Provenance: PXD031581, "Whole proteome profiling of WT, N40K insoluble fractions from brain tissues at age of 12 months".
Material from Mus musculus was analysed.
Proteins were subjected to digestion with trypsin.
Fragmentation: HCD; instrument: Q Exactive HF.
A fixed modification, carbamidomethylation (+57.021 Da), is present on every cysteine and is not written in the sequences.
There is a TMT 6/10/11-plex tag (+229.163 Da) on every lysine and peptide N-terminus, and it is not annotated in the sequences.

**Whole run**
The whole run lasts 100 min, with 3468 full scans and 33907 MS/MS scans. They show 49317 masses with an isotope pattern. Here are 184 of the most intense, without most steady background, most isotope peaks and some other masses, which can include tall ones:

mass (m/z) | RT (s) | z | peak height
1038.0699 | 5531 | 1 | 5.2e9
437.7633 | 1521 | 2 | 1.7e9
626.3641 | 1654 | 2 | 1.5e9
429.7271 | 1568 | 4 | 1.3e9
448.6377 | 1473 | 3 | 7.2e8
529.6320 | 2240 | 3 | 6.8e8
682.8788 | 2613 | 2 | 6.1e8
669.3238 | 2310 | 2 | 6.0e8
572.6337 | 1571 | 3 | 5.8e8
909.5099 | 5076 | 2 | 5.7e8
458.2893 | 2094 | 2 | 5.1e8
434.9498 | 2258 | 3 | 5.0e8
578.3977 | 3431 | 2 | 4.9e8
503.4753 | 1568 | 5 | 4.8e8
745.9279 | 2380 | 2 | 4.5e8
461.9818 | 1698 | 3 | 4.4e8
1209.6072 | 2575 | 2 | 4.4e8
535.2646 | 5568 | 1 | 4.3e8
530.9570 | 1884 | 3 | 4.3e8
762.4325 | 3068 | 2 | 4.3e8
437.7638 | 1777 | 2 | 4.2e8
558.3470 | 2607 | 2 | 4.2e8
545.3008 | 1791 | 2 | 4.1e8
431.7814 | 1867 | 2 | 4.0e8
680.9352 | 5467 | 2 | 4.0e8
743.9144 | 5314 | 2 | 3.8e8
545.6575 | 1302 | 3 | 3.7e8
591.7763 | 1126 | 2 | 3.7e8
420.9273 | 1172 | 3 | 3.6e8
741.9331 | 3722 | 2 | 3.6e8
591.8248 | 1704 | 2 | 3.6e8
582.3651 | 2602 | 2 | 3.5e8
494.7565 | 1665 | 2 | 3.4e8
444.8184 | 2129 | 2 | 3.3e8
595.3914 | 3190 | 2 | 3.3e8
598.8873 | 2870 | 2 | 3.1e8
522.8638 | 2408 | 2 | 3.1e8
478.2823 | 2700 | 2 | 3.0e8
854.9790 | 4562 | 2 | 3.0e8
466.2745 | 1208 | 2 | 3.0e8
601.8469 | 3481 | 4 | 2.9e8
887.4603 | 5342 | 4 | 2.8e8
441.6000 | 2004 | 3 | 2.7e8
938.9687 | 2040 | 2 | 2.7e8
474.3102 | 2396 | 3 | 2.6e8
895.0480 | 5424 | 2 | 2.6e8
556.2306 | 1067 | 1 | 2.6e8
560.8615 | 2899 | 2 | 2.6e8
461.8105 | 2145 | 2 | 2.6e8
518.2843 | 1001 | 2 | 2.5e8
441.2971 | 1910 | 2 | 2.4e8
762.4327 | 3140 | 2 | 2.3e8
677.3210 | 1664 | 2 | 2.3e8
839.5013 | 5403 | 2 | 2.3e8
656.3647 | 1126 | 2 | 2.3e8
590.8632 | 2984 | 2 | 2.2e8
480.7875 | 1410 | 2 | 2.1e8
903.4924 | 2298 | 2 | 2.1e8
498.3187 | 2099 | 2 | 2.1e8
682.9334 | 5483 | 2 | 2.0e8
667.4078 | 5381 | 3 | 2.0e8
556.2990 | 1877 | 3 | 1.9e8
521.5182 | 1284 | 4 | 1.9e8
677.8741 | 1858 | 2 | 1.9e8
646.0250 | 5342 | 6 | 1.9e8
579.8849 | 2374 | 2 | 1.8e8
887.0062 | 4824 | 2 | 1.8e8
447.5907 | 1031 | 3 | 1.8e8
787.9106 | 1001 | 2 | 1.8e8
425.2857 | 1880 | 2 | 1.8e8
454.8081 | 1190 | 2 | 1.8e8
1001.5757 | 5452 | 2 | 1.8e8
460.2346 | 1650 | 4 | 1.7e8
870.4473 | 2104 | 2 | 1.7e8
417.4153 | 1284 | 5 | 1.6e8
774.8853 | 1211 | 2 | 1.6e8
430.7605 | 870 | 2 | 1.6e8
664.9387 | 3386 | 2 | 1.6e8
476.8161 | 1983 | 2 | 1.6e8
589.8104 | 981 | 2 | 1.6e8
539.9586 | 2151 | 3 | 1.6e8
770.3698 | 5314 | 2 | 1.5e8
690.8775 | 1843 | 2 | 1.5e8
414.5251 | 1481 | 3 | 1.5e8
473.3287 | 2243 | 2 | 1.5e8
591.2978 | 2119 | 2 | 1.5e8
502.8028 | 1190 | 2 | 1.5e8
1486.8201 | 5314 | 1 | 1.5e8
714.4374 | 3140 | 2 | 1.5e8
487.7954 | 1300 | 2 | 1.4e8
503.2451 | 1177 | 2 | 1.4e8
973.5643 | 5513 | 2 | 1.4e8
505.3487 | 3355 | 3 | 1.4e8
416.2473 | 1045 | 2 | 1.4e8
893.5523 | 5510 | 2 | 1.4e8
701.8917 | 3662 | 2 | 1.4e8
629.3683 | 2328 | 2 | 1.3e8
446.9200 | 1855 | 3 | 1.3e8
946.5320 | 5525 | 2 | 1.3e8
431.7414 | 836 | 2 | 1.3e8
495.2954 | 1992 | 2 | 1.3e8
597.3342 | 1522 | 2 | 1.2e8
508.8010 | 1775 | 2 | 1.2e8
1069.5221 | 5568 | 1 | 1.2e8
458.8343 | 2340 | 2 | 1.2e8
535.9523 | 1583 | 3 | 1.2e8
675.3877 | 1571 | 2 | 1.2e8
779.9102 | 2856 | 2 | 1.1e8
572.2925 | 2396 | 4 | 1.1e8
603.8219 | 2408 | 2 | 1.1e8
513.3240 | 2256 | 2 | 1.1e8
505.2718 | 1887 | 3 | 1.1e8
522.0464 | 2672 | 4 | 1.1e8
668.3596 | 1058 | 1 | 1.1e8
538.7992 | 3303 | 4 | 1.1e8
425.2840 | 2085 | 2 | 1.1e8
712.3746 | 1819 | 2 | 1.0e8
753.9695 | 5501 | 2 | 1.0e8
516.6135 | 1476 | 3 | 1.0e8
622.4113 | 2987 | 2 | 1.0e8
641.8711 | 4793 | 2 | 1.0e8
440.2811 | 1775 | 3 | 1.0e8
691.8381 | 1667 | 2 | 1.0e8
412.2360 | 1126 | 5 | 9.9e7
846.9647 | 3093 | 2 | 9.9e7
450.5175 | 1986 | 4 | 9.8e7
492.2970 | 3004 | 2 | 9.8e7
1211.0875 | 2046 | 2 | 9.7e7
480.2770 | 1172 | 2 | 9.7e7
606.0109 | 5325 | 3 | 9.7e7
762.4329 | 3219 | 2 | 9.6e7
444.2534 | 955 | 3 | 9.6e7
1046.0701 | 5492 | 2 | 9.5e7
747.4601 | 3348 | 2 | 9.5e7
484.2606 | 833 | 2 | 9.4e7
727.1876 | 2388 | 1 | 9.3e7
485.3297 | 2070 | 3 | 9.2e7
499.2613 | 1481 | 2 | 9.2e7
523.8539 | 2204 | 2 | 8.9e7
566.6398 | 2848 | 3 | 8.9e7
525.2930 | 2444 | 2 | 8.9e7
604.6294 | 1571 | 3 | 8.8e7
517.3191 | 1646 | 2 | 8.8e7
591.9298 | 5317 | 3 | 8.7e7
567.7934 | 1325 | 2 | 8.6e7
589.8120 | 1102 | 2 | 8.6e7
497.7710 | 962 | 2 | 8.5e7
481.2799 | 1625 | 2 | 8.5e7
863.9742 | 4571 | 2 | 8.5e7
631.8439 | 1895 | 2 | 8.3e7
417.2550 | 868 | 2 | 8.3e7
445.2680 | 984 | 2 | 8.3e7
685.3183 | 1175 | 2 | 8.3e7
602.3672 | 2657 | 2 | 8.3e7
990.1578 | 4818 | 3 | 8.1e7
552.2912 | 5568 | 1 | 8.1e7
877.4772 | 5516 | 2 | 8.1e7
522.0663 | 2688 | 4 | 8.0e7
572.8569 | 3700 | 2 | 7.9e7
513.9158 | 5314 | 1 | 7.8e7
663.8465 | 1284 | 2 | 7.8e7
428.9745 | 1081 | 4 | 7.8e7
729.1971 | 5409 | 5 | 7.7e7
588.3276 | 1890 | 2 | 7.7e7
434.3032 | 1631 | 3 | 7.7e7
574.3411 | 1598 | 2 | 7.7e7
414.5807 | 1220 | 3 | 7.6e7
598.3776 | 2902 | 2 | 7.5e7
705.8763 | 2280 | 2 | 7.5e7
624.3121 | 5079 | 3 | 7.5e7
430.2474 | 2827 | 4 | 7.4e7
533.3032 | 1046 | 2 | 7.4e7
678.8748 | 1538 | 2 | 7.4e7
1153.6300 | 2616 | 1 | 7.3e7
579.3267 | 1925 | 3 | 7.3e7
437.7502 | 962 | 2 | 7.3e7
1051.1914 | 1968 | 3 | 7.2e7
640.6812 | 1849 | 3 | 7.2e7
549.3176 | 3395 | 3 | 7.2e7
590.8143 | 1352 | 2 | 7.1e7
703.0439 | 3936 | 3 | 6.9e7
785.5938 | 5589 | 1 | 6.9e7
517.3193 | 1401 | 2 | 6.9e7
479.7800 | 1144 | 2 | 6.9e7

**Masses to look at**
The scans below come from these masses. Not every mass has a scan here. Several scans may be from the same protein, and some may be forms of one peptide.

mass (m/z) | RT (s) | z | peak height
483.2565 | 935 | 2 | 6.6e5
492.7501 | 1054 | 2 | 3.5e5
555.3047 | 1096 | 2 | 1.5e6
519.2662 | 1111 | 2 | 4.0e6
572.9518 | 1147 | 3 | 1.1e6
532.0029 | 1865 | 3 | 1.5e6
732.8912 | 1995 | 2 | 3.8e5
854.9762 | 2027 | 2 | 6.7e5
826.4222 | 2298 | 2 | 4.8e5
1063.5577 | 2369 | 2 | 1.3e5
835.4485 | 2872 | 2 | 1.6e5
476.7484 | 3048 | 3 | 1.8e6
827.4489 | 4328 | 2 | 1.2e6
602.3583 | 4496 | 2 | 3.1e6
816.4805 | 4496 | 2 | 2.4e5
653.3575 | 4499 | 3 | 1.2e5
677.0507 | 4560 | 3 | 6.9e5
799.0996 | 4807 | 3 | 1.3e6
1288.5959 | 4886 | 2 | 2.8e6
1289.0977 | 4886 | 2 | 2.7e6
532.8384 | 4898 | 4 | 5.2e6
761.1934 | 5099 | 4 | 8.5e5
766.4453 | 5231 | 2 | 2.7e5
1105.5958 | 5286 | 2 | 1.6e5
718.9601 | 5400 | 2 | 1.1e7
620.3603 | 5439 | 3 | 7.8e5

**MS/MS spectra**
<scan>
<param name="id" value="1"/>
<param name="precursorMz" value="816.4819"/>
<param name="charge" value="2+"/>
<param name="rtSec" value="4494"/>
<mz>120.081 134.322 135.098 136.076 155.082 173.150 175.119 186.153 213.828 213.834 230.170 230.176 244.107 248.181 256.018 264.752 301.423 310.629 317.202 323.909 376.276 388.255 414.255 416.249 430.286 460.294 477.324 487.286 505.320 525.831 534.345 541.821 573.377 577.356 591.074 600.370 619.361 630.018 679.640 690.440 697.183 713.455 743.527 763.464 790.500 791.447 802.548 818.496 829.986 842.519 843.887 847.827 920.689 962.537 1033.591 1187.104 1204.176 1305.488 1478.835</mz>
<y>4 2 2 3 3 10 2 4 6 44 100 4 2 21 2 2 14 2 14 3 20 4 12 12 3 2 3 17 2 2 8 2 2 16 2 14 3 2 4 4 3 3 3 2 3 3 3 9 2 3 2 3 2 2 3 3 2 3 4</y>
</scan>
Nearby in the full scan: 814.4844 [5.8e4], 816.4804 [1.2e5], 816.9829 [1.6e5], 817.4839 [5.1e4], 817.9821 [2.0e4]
Best match: WALLQEQGTK
Certainty: 0.99
Protein: Keratin, type II cytoskeletal 5 (Krt5, Q922U2) (or a close relative), a common contaminant
Peak identities: y1 (376.276); y2 (477.324); y3 (534.345); y5 (791.447); b1 (416.249); b2 (487.286); b3 (600.370); b4 (713.455); y2-NH3 (460.294); a1 (388.255); cleaved tag (230.170)

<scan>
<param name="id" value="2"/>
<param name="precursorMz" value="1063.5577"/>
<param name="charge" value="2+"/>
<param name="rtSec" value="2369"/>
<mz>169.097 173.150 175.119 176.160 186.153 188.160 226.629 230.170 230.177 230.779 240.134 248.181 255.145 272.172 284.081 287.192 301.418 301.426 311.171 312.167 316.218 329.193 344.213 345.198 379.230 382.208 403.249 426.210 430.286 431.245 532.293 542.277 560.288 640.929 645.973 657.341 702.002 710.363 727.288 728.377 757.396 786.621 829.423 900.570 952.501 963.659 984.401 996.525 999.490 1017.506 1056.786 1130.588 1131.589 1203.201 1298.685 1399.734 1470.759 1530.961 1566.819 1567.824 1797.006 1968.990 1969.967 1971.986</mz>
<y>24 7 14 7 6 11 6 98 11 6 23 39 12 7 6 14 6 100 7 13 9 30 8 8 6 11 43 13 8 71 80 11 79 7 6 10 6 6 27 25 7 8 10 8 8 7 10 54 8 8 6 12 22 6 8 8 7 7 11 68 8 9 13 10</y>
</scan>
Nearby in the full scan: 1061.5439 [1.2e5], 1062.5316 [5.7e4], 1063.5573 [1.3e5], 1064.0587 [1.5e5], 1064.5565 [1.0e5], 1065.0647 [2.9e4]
Best match: GGSEPATSTLPAAAAATNGPR
Certainty: 0.99
Protein: Ras-related protein Rab-26 (Rab26, Q504M8)
Peak identities: y1 (175.119); y2 (272.172); y3 (329.193); y8 (757.396); y11 (996.525); y17 (1566.819); b1 (287.192); b2 (344.213); b3 (431.245); b4 (560.288); b5 (657.341); b6 (728.377); b7 (829.423); b9 (1017.506); b10 (1130.588); b12 (1298.685); y2-NH3 (255.145); y3-NH3 (312.167); y4-NH3 (426.210); b4-H2O (542.277); b6-H2O (710.363); b9-H2O (999.490); a2 (316.218); a3 (403.249); a4 (532.293); int PAA (240.134); int PAAA (311.171); int PAAAA (382.208); cleaved tag (230.170)

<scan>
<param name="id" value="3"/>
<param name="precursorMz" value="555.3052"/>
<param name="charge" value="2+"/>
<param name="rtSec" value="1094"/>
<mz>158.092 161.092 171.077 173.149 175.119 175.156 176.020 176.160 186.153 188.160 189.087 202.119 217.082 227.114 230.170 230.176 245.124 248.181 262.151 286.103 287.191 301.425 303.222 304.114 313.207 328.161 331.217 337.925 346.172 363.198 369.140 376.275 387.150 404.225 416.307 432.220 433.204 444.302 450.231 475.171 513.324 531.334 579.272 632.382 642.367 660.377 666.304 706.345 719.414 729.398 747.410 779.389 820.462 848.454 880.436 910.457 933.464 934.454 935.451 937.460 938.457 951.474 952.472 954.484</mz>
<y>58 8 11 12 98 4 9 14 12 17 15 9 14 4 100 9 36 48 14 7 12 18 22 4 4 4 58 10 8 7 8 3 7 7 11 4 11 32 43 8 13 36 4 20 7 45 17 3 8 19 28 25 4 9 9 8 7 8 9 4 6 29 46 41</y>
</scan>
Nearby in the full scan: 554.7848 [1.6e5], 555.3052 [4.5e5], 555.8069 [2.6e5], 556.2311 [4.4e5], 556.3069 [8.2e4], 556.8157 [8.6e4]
Best match: TISESTSR
Certainty: 0.99
Protein: Zinc finger CCCH domain-containing protein 13 (Zc3h13, E9Q784)
Peak identities: y1 (175.119); y2 (262.151); y3 (363.198); y4 (450.231); y5 (579.272); y6 (666.304); y7 (779.389); b1 (331.217); b2 (444.302); b3 (531.334); b4 (660.377); b5 (747.410); b6 (848.454); y1-NH3 (158.092); y2-NH3 (245.124); y3-NH3 (346.172); y4-H2O (432.220); y4-NH3 (433.204); b3-H2O (513.324); b4-H2O (642.367); b5-H2O (729.398); a1 (303.222); a2 (416.307); a4 (632.382); a5 (719.414); a6 (820.462); int ST-CO (161.092); int ST-H2O (171.077); int ST (189.087); int SE (217.082); int SES-H2O (286.103); int SES (304.114); cleaved tag (230.170)

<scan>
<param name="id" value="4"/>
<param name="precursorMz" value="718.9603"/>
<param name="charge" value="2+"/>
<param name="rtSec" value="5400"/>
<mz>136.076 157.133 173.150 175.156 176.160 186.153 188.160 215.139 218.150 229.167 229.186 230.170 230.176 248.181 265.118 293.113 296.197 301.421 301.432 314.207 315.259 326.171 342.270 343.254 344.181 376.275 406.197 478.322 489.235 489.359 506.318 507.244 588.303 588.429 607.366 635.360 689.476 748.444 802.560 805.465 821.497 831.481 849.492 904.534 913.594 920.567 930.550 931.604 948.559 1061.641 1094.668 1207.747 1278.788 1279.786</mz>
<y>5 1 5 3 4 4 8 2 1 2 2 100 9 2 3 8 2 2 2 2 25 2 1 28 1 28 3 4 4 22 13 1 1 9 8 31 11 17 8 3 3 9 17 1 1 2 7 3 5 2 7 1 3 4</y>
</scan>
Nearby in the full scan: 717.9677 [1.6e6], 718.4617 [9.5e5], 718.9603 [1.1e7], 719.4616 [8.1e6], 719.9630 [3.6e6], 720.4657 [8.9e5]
Best match: IYELTVLK
Certainty: 0.99
Protein: CUGBP Elav-like family member 4 (Celf4, Q7TSY6) (or a close relative)
Peak identities: y1 (376.275); y2 (489.359); y3 (588.429); y4 (689.476); y5 (802.560); y6 (931.604); y7 (1094.668); b1 (343.254); b2 (506.318); b3 (635.360); b4 (748.444); b5 (849.492); b6 (948.559); b7 (1061.641); y6-H2O (913.594); b5-H2O (831.481); b6-H2O (930.550); a1 (315.259); a2 (478.322); a3 (607.366); a5 (821.497); a6 (920.567); int LT (215.139); int YE-CO (265.118); int YE (293.113); int LTV-H2O (296.197); int LTV (314.207); int ELT-H2O (326.171); int ELT (344.181); int YEL (406.197); int YELT (507.244); Y immonium (136.076); cleaved tag (230.170)

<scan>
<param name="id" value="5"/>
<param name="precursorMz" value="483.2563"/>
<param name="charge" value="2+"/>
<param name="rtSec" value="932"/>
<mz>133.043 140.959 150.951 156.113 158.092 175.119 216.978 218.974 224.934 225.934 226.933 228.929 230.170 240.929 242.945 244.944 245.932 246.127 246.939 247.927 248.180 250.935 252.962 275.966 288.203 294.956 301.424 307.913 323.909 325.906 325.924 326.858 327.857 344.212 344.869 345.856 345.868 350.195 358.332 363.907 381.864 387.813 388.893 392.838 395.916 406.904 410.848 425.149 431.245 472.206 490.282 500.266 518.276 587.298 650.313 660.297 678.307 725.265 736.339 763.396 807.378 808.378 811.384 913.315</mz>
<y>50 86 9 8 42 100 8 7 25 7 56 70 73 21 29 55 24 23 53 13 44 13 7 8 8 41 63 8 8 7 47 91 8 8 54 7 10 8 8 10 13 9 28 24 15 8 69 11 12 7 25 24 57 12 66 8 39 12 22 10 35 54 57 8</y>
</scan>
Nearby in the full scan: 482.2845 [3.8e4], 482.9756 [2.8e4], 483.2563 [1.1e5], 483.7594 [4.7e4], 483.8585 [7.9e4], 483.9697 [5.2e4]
Best match: GGSSCLR
Certainty: 0.95
Protein: CUGBP Elav-like family member 4 (Celf4, Q7TSY6)
Peak identities: y1 (175.119); y2 (288.203); b2 (344.212); b3 (431.245); b4 (518.276); b5 (678.307); y1-NH3 (158.092); b4-H2O (500.266); b5-H2O (660.297); a4 (490.282); a5 (650.313); C(cam) immonium (133.043); cleaved tag (230.170)

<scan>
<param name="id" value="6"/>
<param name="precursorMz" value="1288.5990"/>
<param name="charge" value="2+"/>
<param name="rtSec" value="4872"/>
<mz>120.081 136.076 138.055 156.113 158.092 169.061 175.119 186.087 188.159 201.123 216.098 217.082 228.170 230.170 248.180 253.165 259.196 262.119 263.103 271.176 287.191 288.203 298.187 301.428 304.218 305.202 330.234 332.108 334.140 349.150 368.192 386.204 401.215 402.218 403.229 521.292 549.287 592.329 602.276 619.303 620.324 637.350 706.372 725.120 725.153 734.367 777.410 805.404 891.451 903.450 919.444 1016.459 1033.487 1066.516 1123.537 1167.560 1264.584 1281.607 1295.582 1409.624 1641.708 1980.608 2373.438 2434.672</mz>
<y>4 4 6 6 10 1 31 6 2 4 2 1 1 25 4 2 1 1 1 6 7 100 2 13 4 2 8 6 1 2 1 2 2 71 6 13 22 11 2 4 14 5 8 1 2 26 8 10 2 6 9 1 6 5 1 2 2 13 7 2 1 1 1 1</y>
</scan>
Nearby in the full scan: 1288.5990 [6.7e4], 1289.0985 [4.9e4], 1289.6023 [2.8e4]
Best match: GDFANANNFDNTYGQVSEDLR
Certainty: 0.99
Protein: Fibrinogen alpha chain (Fga, E9PV24)
Peak identities: y1 (175.119); y2 (288.203); y3 (403.229); y5 (619.303); y8 (903.450); y9 (1066.516); y10 (1167.560); y11 (1281.607); b1 (287.191); b2 (402.218); b3 (549.287); b4 (620.324); b5 (734.367); b6 (805.404); b7 (919.444); b8 (1033.487); b10 (1295.582); b11 (1409.624); y1-NH3 (158.092); y2-NH3 (271.176); y3-NH3 (386.204); y5-NH3 (602.276); y11-NH3 (1264.584); b8-NH3 (1016.459); a1 (259.196); a3 (521.292); a4 (592.329); a5 (706.372); a6 (777.410); a7 (891.451); int AN (186.087); int NT (216.098); int SE (217.082); int NF (262.119); int DF (263.103); int SED (332.108); int DFA (334.140); int YGQ (349.150); F immonium (120.081); Y immonium (136.076); cleaved tag (230.170)

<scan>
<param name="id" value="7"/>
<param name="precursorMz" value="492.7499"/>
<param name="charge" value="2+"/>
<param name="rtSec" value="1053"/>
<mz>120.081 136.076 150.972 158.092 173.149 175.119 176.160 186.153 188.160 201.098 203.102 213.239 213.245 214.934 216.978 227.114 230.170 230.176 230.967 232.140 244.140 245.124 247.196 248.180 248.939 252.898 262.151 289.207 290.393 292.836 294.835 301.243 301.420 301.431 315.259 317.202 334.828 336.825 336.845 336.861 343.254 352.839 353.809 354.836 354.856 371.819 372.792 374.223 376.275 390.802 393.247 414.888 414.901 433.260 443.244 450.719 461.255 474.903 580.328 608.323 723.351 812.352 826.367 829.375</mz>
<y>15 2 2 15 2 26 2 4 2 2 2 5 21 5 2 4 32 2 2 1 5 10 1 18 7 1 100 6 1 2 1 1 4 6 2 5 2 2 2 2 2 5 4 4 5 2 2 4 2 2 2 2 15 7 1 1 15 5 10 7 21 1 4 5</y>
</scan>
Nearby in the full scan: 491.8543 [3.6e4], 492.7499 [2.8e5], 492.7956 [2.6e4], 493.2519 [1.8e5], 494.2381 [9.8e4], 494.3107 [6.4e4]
Best match: SGSFDSR
Certainty: 0.98
Protein: Zinc finger CCCH domain-containing protein 13 (Zc3h13, E9Q784)
Peak identities: y1 (175.119); y2 (262.151); b1 (317.202); b2 (374.223); b3 (461.255); b4 (608.323); b5 (723.351); y1-NH3 (158.092); y2-H2O (244.140); y2-NH3 (245.124); b3-H2O (443.244); a1 (289.207); a3 (433.260); a4 (580.328); F immonium (120.081); cleaved tag (230.170)

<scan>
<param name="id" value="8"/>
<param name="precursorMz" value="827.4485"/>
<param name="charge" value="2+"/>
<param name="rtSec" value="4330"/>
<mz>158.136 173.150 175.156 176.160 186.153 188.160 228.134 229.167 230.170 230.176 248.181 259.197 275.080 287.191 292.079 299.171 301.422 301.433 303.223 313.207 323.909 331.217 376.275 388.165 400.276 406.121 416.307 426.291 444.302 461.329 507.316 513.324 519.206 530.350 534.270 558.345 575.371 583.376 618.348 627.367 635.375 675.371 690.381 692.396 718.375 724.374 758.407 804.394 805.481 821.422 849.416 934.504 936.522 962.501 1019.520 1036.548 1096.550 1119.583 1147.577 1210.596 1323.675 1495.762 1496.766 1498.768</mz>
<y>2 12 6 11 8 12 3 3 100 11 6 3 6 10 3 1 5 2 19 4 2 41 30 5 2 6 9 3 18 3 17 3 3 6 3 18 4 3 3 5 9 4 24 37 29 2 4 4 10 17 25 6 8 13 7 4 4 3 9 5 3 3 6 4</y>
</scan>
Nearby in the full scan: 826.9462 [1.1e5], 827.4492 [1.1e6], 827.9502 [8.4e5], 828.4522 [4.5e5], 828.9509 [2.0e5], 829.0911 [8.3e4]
Best match: TLNCMIGQMK
Certainty: 0.99
Protein: Exocyst complex component 5 (Exoc5, Q3TPX4)
Peak identities: y1 (376.275); y2 (507.316); y3 (635.375); y4 (692.396); y5 (805.481); y6 (936.522); y7 (1096.550); y8 (1210.596); y9 (1323.675); b1 (331.217); b2 (444.302); b3 (558.345); b4 (718.375); b5 (849.416); b6 (962.501); b7 (1019.520); b8 (1147.577); y3-NH3 (618.348); y4-NH3 (675.371); b2-H2O (426.291); a1 (303.223); a2 (416.307); a3 (530.350); a4 (690.381); a5 (821.422); a6 (934.504); a8 (1119.583); int LN (228.134); int NC (275.080); int CM (292.079); int IGQ (299.171); int LNC (388.165); int NCM (406.121); int LNCM (519.206); cleaved tag (230.170)

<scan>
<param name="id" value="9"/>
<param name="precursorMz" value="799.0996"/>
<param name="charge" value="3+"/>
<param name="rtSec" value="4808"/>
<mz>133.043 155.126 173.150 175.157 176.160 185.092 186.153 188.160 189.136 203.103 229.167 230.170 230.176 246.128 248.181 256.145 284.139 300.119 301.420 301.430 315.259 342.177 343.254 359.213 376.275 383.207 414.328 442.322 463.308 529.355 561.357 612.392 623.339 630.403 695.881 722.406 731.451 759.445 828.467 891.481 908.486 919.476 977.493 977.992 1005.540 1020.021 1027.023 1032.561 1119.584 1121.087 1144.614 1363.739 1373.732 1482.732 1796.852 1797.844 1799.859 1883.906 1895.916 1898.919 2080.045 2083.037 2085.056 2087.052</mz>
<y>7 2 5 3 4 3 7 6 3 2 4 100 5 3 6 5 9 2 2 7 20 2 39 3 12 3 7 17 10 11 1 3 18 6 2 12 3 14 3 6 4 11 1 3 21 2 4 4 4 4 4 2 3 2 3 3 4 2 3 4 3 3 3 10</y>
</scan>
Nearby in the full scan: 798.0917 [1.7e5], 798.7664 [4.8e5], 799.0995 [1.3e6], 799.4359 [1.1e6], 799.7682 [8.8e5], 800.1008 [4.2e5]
Best match: LVSTECLTTRPWVCSK
Certainty: 0.99
Protein: C-type lectin domain family 2 member L (Clec2l, P0C7M9)
Peak identities: y1 (376.275); y2 (463.308); y3 (623.339); y4 (722.406); y5 (908.486); y6 (1005.540); y9 (1363.739); y14 2+ (977.493); y15 2+ (1027.023); b1 (343.254); b2 (442.322); b3 (529.355); b4 (630.403); b5 (759.445); b6 (919.476); b7 (1032.561); b10 2+ (695.881); y7-NH3 (1144.614); b4-H2O (612.392); b10-NH3 (1373.732); a1 (315.259); a2 (414.328); a5 (731.451); a6 (891.481); int TT-H2O (185.092); int TT (203.103); int PW-CO (256.145); int PW (284.139); int PWV (383.207); C(cam) immonium (133.043); cleaved tag (230.170); y14 2+ iso1 (977.992)

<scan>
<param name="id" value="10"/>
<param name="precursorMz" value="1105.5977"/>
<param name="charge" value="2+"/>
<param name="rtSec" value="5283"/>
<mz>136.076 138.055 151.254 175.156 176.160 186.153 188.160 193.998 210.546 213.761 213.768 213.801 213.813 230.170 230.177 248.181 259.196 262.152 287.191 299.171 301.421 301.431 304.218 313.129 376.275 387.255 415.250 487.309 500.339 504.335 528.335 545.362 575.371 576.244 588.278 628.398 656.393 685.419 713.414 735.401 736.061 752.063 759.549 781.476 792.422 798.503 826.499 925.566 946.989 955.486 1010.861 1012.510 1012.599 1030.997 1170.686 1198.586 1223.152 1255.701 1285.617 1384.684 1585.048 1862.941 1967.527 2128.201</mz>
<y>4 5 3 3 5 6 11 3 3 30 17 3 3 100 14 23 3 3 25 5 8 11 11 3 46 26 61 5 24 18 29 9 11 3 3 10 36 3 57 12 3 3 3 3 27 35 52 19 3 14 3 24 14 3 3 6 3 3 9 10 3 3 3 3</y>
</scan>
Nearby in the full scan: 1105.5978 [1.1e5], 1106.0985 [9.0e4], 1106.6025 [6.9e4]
Best match: GQLQGIVSWGYGCAQK
Certainty: 0.99
Protein: Trypsin (P00761, Sus scrofa), a common contaminant
Peak identities: y1 (376.275); y2 (504.335); y3 (575.371); y4 (735.401); y5 (792.422); y6 (955.486); y7 (1012.510); y8 (1198.586); y9 (1285.617); y10 (1384.684); b1 (287.191); b2 (415.250); b3 (528.335); b4 (656.393); b5 (713.414); b6 (826.499); b7 (925.566); b8 (1012.599); b10 (1255.701); y2-NH3 (487.309); a1 (259.196); a2 (387.255); a3 (500.339); a4 (628.398); a5 (685.419); a6 (798.503); int LQG (299.171); Y immonium (136.076); cleaved tag (230.170)

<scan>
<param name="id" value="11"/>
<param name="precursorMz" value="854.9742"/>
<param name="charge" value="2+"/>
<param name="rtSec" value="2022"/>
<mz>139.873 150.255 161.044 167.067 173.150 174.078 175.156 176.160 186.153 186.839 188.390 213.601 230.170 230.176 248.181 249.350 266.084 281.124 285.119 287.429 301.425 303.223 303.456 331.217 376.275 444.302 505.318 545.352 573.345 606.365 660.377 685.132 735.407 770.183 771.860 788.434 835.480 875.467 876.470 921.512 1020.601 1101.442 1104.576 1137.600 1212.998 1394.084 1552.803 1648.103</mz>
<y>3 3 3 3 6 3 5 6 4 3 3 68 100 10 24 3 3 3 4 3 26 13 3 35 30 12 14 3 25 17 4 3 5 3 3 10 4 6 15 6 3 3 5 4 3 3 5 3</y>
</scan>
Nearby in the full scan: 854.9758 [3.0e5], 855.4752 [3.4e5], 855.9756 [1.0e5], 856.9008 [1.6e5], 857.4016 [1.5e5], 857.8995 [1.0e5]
Best match: TLESQSVETEK
Certainty: 0.99
Protein: Notchless protein homolog 1 (Nle1, Q8VEJ4)
Peak identities: y1 (376.275); y2 (505.318); y3 (606.365); y4 (735.407); y6 (921.512); b1 (331.217); b2 (444.302); b3 (573.345); b4 (660.377); b5 (788.434); b6 (875.467); a1 (303.223); a3 (545.352); cleaved tag (230.170)

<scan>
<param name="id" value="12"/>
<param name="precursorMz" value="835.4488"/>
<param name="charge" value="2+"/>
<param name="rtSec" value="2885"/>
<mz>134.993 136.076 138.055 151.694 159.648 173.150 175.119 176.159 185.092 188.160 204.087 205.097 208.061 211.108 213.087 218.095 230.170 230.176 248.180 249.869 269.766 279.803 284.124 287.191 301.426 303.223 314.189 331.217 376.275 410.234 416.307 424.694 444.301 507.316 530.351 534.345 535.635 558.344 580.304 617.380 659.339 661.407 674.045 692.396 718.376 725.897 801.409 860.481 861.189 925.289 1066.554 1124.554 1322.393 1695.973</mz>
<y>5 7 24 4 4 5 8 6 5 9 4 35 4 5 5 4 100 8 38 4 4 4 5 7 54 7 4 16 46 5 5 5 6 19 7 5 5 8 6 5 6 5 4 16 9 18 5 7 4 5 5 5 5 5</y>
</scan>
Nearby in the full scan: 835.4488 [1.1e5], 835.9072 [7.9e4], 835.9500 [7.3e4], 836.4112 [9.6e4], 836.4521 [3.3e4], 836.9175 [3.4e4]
Relative to scan 8, this peptide measures about 16.00 Da heavier. Shared peaks include scan 8's b1, b2, b3, b4, y1, y2 and y4.
Best match: TLNCM(ox)IGQMK
Certainty: 0.99
Protein: Exocyst complex component 5 (Exoc5, Q3TPX4)
Peak identities: y1 (376.275); y2 (507.316); y4 (692.396); b1 (331.217); b2 (444.301); b3 (558.344); b4 (718.376); b5-CH4SO (801.409); a1 (303.223); a2 (416.307); a3 (530.351); cleaved tag (230.170)

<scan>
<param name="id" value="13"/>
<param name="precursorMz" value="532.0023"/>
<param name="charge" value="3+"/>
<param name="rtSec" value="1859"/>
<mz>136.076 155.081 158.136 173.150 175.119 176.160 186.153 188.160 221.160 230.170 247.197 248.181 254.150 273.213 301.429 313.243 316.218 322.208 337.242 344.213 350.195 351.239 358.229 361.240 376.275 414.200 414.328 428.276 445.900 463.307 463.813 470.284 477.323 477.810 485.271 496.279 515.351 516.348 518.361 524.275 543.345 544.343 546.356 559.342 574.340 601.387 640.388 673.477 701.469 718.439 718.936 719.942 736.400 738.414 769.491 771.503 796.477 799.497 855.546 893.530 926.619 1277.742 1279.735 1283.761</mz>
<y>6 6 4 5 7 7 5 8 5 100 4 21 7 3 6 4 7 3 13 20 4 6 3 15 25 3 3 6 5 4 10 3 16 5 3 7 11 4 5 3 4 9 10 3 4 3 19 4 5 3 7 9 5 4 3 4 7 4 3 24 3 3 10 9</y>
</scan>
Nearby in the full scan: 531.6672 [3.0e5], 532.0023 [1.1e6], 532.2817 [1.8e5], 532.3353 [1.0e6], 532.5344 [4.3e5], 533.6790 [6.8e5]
Best match: NKPGVYTK
Certainty: 0.99
Protein: Trypsin (P00761, Sus scrofa), a common contaminant
Peak identities: y1 (376.275); y2 (477.323); y3 (640.388); y5 (796.477); y6 (893.530); b1 (344.213); b2 (701.469); b2 2+ (351.239); b4 (855.546); b4 2+ (428.276); b5 2+ (477.810); b6 2+ (559.342); a1 (316.218); a2 (673.477); int PGV (254.150); Y immonium (136.076); cleaved tag (230.170)

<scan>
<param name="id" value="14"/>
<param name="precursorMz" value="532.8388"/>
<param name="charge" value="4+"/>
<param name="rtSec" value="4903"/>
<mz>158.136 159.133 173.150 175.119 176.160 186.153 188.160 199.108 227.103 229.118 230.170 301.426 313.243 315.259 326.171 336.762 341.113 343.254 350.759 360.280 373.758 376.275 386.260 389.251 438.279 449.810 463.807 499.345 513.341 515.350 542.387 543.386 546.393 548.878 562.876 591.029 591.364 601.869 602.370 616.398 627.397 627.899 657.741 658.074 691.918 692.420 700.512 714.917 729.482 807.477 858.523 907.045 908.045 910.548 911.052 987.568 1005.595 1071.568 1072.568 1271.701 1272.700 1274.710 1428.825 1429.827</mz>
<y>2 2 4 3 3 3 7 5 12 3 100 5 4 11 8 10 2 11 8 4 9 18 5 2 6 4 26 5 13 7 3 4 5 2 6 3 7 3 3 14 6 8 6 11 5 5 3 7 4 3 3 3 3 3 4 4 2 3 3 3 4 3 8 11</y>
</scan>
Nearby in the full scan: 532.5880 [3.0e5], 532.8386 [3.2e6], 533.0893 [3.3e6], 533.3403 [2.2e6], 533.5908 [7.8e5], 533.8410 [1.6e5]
Best match: LKPEVVEELTRK
Certainty: 0.99
Protein: Neuronal calcium sensor 1 (Ncs1, Q8BNY6)
Peak identities: y1 (376.275); y4 2+ (373.758); y5 2+ (438.279); y8 2+ (601.869); y10 (1428.825); y10 2+ (714.917); b1 (343.254); b2 (700.512); b2 2+ (350.759); b4 2+ (463.807); b5 2+ (513.341); b6 2+ (562.876); b7 2+ (627.397); b8 2+ (691.918); y2-NH3 (515.350); y3-NH3 (616.398); y4-NH3 (729.482); y5-NH3 (858.523); y6-NH3 (987.568); a1 (315.259); int PEV (326.171); cleaved tag (230.170); y8 2+ iso1 (602.370); b7 2+ iso1 (627.899); b8 2+ iso1 (692.420); y10 iso1 (1429.827)

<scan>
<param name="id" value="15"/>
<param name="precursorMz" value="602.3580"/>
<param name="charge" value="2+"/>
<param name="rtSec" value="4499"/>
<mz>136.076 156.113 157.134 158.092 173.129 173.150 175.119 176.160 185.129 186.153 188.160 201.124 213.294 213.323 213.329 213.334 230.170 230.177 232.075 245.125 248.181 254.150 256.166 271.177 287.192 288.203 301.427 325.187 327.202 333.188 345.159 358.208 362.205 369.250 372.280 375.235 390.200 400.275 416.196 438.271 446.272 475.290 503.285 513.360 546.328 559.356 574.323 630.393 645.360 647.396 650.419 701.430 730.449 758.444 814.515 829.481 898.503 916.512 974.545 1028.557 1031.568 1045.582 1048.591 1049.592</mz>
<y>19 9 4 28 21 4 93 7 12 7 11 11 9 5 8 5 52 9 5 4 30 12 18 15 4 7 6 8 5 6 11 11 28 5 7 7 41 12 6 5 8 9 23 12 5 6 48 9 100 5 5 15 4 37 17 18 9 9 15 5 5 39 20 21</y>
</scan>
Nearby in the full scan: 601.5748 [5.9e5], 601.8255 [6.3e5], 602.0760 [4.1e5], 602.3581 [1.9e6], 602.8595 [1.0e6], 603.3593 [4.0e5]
Best match: CLAALASLR
Certainty: 0.99
Protein: Interleukin enhancer-binding factor 3 (Ilf3, Q9Z1X4)
Peak identities: y1 (175.119); y2 (288.203); y3 (375.235); y4 (446.272); y5 (559.356); y6 (630.393); y7 (701.430); y8 (814.515); b1 (390.200); b2 (503.285); b3 (574.323); b4 (645.360); b5 (758.444); b6 (829.481); b7 (916.512); y1-NH3 (158.092); y2-NH3 (271.177); y3-NH3 (358.208); b7-H2O (898.503); a1 (362.205); a2 (475.290); a3 (546.328); a5 (730.449); int LA-CO (157.134); int SL-CO (173.129); int LA (185.129); int SL (201.124); int LAA (256.166); int AALA (327.202); int LAAL (369.250); cleaved tag (230.170)

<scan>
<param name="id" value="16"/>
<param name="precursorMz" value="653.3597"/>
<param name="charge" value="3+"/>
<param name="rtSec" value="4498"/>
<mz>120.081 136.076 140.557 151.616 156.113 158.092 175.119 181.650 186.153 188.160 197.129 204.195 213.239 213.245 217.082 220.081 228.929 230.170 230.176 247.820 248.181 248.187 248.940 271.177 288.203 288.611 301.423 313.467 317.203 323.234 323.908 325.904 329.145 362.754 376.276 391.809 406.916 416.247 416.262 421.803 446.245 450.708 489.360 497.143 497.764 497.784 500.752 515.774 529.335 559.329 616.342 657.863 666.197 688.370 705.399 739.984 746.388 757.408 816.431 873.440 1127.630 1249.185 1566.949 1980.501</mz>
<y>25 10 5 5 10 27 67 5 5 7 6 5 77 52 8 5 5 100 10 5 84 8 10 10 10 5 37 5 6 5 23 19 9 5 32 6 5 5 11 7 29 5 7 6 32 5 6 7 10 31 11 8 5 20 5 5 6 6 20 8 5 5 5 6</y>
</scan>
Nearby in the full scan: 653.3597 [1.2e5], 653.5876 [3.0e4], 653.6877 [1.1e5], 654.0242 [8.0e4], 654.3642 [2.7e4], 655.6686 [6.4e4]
Best match: SELEQLRQEAEQLR
Certainty: 0.99
Protein: Guanine nucleotide-binding protein G(I)/G(S)/G(T) subunit beta-2 (Gnb2, P62880) (or a close relative)
Peak identities: y1 (175.119); y2 (288.203); y3 (416.262); y5 (616.342); y7 (873.440); b1 (317.203); b2 (446.245); b3 (559.329); b4 (688.370); b5 (816.431); y1-NH3 (158.092); y2-NH3 (271.177); int QEA (329.145); cleaved tag (230.170)

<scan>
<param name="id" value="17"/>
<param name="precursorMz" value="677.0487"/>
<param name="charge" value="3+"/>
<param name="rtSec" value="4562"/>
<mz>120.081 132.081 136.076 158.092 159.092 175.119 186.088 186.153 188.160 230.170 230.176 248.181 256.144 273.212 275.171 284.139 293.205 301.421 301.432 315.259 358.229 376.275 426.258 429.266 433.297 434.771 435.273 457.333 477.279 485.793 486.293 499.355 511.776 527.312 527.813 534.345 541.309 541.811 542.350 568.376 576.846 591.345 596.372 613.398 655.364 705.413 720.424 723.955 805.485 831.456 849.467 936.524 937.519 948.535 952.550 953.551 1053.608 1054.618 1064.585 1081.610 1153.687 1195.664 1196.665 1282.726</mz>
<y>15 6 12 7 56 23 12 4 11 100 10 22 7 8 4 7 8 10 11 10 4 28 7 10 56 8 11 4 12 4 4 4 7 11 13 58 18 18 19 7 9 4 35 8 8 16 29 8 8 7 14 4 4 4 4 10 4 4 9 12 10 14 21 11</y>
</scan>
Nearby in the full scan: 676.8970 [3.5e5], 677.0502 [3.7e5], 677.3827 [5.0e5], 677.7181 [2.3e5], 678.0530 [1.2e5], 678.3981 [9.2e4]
Best match: IRNPWGQVEWTGK
Certainty: 0.99
Protein: Calpain-2 catalytic subunit (Capn2, O08529)
Peak identities: y1 (376.275); y2 (433.297); y3 (534.345); y4 (720.424); y5 (849.467); y6 (948.535); b2 (499.355); b3 (613.398); b6 (953.551); b6 2+ (477.279); b7 (1081.610); b7 2+ (541.309); b9 2+ (655.364); y5-H2O (831.456); b3-NH3 (596.372); b6-NH3 (936.524); b7-NH3 (1064.585); a1 (315.259); a7 (1053.608); int GQ-CO (158.092); int GQ (186.088); int PW-CO (256.144); int PW (284.139); W immonium (159.092); cleaved tag (230.170); b7 2+ iso1 (541.811); a7 iso1 (1054.618)

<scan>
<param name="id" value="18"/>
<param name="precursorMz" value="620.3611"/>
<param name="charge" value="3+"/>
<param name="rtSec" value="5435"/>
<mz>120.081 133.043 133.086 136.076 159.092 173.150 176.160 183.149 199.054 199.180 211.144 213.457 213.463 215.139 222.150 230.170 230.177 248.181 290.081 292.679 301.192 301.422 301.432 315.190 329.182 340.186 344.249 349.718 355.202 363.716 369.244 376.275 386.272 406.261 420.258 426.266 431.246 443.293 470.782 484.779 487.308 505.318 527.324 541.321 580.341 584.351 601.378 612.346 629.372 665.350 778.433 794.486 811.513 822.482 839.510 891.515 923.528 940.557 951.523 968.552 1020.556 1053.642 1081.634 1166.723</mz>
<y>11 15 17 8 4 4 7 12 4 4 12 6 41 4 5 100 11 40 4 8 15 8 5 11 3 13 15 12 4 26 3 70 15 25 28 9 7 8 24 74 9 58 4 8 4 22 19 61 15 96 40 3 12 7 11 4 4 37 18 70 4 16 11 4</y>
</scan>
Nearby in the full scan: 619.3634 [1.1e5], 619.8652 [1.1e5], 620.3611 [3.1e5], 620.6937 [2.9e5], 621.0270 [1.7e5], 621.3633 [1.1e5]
Best match: RGWPLELLCEK
Certainty: 0.99
Protein: Interleukin enhancer-binding factor 3 (Ilf3, Q9Z1X4)
Peak identities: y1 (376.275); y2 (505.318); y3 (665.350); y4 (778.433); y5 (891.515); y6 (1020.556); b1 (386.272); b2 (443.293); b2 2+ (222.150); b3 (629.372); b3 2+ (315.190); b4 2+ (363.716); b5 (839.510); b5 2+ (420.258); b6 (968.552); b6 2+ (484.779); b7 (1081.634); b7 2+ (541.321); y2-H2O (487.308); b2-NH3 (426.266); b3-NH3 (612.346); b4-NH3 2+ (355.202); b5-NH3 (822.482); b6-NH3 (951.523); a3 (601.378); a5 (811.513); a6 (940.557); a7 (1053.642); int PL-CO (183.149); int PL (211.144); int CE (290.081); int PLE (340.186); C(cam) immonium (133.043); W immonium (159.092); cleaved tag (230.170)

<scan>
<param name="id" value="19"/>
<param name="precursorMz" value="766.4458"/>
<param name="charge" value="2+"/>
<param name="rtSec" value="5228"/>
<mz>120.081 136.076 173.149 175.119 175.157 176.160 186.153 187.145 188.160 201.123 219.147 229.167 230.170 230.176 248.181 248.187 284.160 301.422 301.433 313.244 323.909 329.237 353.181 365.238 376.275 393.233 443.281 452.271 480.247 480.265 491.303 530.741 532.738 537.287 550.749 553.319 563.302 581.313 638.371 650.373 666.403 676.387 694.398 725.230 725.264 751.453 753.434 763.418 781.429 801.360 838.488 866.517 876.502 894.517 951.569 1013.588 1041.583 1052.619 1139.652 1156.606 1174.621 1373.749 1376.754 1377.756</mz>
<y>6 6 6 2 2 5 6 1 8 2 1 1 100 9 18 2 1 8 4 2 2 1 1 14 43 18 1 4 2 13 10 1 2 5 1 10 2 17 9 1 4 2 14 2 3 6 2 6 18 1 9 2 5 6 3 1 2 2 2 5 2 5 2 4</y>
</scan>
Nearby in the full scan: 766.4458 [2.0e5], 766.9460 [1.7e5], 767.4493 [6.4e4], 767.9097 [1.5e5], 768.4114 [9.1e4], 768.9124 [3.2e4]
Best match: YSTLSLFDK
Certainty: 0.99
Protein: Protein PRRC2B (Prrc2b, Q7TPM1)
Peak identities: y1 (376.275); y2 (491.303); y3 (638.371); y4 (751.453); y5 (838.488); y6 (951.569); y7 (1052.619); y8 (1139.652); b1 (393.233); b2 (480.265); b3 (581.313); b4 (694.398); b5 (781.429); b6 (894.517); b7 (1041.583); b8 (1156.606); b3-H2O (563.302); b4-H2O (676.387); b5-H2O (763.418); b6-H2O (876.502); a1 (365.238); a2 (452.271); a3 (553.319); a4 (666.403); a5 (753.434); a6 (866.517); a7 (1013.588); int LS (201.123); F immonium (120.081); Y immonium (136.076); cleaved tag (230.170)

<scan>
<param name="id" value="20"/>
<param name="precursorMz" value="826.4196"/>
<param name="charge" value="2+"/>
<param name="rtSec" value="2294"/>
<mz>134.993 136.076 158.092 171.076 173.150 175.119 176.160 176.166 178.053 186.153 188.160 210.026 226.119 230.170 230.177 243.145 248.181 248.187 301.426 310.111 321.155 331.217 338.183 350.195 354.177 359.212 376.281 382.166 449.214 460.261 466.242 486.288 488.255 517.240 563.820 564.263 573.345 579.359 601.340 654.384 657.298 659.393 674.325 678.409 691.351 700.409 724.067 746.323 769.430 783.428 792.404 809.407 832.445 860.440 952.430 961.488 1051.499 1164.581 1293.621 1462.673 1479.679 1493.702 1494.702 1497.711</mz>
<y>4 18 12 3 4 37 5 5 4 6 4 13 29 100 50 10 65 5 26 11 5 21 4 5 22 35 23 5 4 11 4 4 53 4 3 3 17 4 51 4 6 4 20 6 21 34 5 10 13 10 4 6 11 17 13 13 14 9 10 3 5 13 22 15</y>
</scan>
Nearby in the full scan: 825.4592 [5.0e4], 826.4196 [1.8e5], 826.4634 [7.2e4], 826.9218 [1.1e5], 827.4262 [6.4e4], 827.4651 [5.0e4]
Best match: EELVCTPQQYR
Certainty: 0.99
Protein: PR domain zinc finger protein 8 (Prdm8, Q8BZ97)
Peak identities: y1 (175.119); y2 (338.183); y3 (466.242); y5 (691.351); y6 (792.404); y7 (952.430); y8 (1051.499); y9 (1164.581); y10 (1293.621); b1 (359.212); b2 (488.255); b3 (601.340); b4 (700.409); b5 (860.440); b6 (961.488); y1-NH3 (158.092); y2-NH3 (321.155); y3-NH3 (449.214); y5-NH3 (674.325); a1 (331.217); a2 (460.261); a3 (573.345); a5 (832.445); int PQ (226.119); int PQQ (354.177); int PQQY (517.240); Y immonium (136.076); cleaved tag (230.170)

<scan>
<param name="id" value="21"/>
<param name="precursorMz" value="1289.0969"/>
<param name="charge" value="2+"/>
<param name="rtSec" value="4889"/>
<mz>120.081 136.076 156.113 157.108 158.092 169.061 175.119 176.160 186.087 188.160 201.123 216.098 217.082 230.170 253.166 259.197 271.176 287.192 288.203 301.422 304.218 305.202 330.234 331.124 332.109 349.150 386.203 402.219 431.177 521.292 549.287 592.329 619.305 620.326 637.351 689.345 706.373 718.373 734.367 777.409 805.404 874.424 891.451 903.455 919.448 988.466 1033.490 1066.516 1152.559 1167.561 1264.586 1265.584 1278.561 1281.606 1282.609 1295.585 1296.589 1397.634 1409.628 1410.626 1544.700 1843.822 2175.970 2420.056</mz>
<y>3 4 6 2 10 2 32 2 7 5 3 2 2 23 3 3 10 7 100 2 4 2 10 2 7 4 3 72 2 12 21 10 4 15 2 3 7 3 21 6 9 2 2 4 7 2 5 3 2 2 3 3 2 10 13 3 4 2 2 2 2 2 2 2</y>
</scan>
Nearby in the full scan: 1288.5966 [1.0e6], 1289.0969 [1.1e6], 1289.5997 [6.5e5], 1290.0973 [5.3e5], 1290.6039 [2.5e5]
Relative to scan 6, the neutral mass is about 1.00 Da heavier. The peaks in common include scan 6's b8, b10, y1, y2, y5, y8, y9 and y10.
Best match: GDFANANNFDN(deam)TYGQVSEDLR
Certainty: 0.80
Other contenders: GDFANANNFDNTYGQVSEDLR with an M+1 precursor 0.15
The 1 Da shift has two readings: isotope or deamidation.
Protein: Fibrinogen alpha chain (Fga, E9PV24)
Peak identities (first sequence): y1 (175.119); y2 (288.203); y5 (619.305); y6 (718.373); y8 (903.455); y9 (1066.516); y10 (1167.561); y13 (1544.700); y16 (1843.822); y19 (2175.970); b1 (287.192); b2 (402.219); b3 (549.287); b4 (620.326); b5 (734.367); b6 (805.404); b7 (919.448); b8 (1033.490); b10 (1295.585); y1-H2O (157.108); y1-NH3 (158.092); y2-NH3 (271.176); y3-NH3 (386.203); y11-H2O (1264.586); b10-NH3 (1278.561); a1 (259.197); a3 (521.292); a4 (592.329); a5 (706.373); a6 (777.409); a7 (891.451); int AN (186.087); int N(deam)T (217.082); int DN(deam)T (332.109); int YGQ (349.150); int VSED (431.177); F immonium (120.081); Y immonium (136.076); cleaved tag (230.170); y11-H2O iso1 (1265.584); b10 iso1 (1296.589)

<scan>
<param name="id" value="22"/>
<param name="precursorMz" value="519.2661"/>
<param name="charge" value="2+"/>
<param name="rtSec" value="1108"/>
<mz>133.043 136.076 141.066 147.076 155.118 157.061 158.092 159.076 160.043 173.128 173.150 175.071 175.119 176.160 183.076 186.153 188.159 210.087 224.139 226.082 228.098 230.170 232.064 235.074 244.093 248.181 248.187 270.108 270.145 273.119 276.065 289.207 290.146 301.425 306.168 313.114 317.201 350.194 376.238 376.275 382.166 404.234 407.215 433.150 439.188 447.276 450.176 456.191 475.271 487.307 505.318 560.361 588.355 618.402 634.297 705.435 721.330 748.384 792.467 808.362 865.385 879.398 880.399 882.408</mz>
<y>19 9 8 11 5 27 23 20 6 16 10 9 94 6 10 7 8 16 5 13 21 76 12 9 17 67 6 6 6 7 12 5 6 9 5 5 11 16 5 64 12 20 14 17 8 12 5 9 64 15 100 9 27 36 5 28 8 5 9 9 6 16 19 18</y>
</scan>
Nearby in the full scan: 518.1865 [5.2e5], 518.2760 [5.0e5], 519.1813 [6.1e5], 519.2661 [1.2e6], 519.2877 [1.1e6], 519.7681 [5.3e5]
Best match: SSALCDR
Certainty: 0.99
Protein: Serine/threonine-protein phosphatase 2A 55 kDa regulatory subunit B delta isoform (Ppp2r2d, Q925E7)
Peak identities: y1 (175.119); y2 (290.146); y3 (450.176); y5 (634.297); y6 (721.330); b1 (317.201); b2 (404.234); b3 (475.271); b4 (588.355); b5 (748.384); y1-NH3 (158.092); y2-NH3 (273.119); y3-NH3 (433.150); a1 (289.207); a2 (376.238); a3 (447.276); a4 (560.361); C(cam) immonium (133.043); cleaved tag (230.170)

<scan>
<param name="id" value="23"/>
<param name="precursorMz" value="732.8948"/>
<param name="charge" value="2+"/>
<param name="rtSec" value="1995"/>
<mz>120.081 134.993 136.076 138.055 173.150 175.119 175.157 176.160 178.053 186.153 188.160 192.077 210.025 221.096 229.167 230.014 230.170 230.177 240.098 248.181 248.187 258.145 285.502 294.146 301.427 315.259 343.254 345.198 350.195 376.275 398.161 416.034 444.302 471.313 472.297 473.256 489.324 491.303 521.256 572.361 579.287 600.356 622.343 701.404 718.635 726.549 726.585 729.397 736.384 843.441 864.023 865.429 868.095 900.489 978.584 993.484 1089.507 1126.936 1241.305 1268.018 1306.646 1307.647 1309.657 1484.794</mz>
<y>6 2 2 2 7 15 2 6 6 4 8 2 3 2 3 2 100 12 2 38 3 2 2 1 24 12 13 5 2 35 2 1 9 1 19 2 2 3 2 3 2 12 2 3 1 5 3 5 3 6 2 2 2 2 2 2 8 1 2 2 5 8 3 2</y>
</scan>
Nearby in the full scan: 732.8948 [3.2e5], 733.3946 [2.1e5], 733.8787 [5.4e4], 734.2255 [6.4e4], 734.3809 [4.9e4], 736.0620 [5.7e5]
Best match: LEQENMDK
Certainty: 0.99
Protein: Zinc finger CCCH domain-containing protein 13 (Zc3h13, E9Q784)
Peak identities: y1 (376.275); y2 (491.303); y3 (622.343); y4 (736.384); y5 (865.429); y6 (993.484); b1 (343.254); b2 (472.297); b3 (600.356); b4 (729.397); b5 (843.441); b7 (1089.507); a1 (315.259); a2 (444.302); a3 (572.361); a4 (701.404); cleaved tag (230.170)

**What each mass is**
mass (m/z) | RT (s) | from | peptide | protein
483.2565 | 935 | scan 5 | GGSSCLR | Celf4
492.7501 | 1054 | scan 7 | SGSFDSR | Zc3h13
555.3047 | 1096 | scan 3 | TISESTSR | Zc3h13
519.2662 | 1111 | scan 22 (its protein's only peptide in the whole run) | SSALCDR | Ppp2r2d (rests on one peptide)
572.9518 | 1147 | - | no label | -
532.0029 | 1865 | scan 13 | NKPGVYTK | Trypsin (P00761) of Sus scrofa, a contaminant
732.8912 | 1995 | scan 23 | LEQENMDK | Zc3h13
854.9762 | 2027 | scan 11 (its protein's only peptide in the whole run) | TLESQSVETEK | Nle1 (rests on one peptide)
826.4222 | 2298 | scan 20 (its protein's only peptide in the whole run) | EELVCTPQQYR | Prdm8 (rests on one peptide)
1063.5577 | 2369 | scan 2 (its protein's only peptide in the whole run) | GGSEPATSTLPAAAAATNGPR | Rab26 (rests on one peptide)
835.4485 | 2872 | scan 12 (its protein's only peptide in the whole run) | TLNCM(ox)IGQMK | Exoc5 (rests on one peptide)
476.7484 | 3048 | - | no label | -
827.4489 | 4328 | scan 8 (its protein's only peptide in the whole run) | TLNCMIGQMK | Exoc5 (rests on one peptide)
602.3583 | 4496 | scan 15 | CLAALASLR | Ilf3
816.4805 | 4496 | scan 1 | WALLQEQGTK | Krt5 (or a close relative), a contaminant
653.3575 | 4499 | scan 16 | SELEQLRQEAEQLR | Gnb2 (or a close relative)
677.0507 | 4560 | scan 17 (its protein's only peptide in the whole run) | IRNPWGQVEWTGK | Capn2 (rests on one peptide)
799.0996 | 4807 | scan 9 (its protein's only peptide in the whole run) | LVSTECLTTRPWVCSK | Clec2l (rests on one peptide)
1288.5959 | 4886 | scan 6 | GDFANANNFDNTYGQVSEDLR | Fga
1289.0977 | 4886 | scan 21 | GDFANANNFDN(deam)TYGQVSEDLR (uncertain) | Fga
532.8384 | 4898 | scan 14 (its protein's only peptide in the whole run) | LKPEVVEELTRK | Ncs1 (rests on one peptide)
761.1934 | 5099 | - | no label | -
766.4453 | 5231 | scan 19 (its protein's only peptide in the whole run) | YSTLSLFDK | Prrc2b (rests on one peptide)
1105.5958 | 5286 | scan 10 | GQLQGIVSWGYGCAQK | Trypsin (P00761) of Sus scrofa, a contaminant
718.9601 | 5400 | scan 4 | IYELTVLK | Celf4 (or a close relative)
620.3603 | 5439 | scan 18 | RGWPLELLCEK | Ilf3

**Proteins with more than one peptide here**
- Scans 3, 7 and 23: 3 peptides of Zinc finger CCCH domain-containing protein 13 (Zc3h13, E9Q784). These scans cover residues 15-22, 180-187 and 1355-1361 of its 1729 residues.
- Scans 4 and 5: 2 peptides of CUGBP Elav-like family member 4 (Celf4, Q7TSY6). These scans cover residues 80-87 and 139-145 of its 486 residues. 1 of the peptides could also come from a close relative.
- Scans 10 and 13: 2 peptides of Trypsin (P00761, Sus scrofa), a common contaminant. These scans cover residues 193-216 of its 231 residues.
- Scans 15 and 18: 2 peptides of Interleukin enhancer-binding factor 3 (Ilf3, Q9Z1X4). These scans cover residues 203-211 and 247-257 of its 898 residues.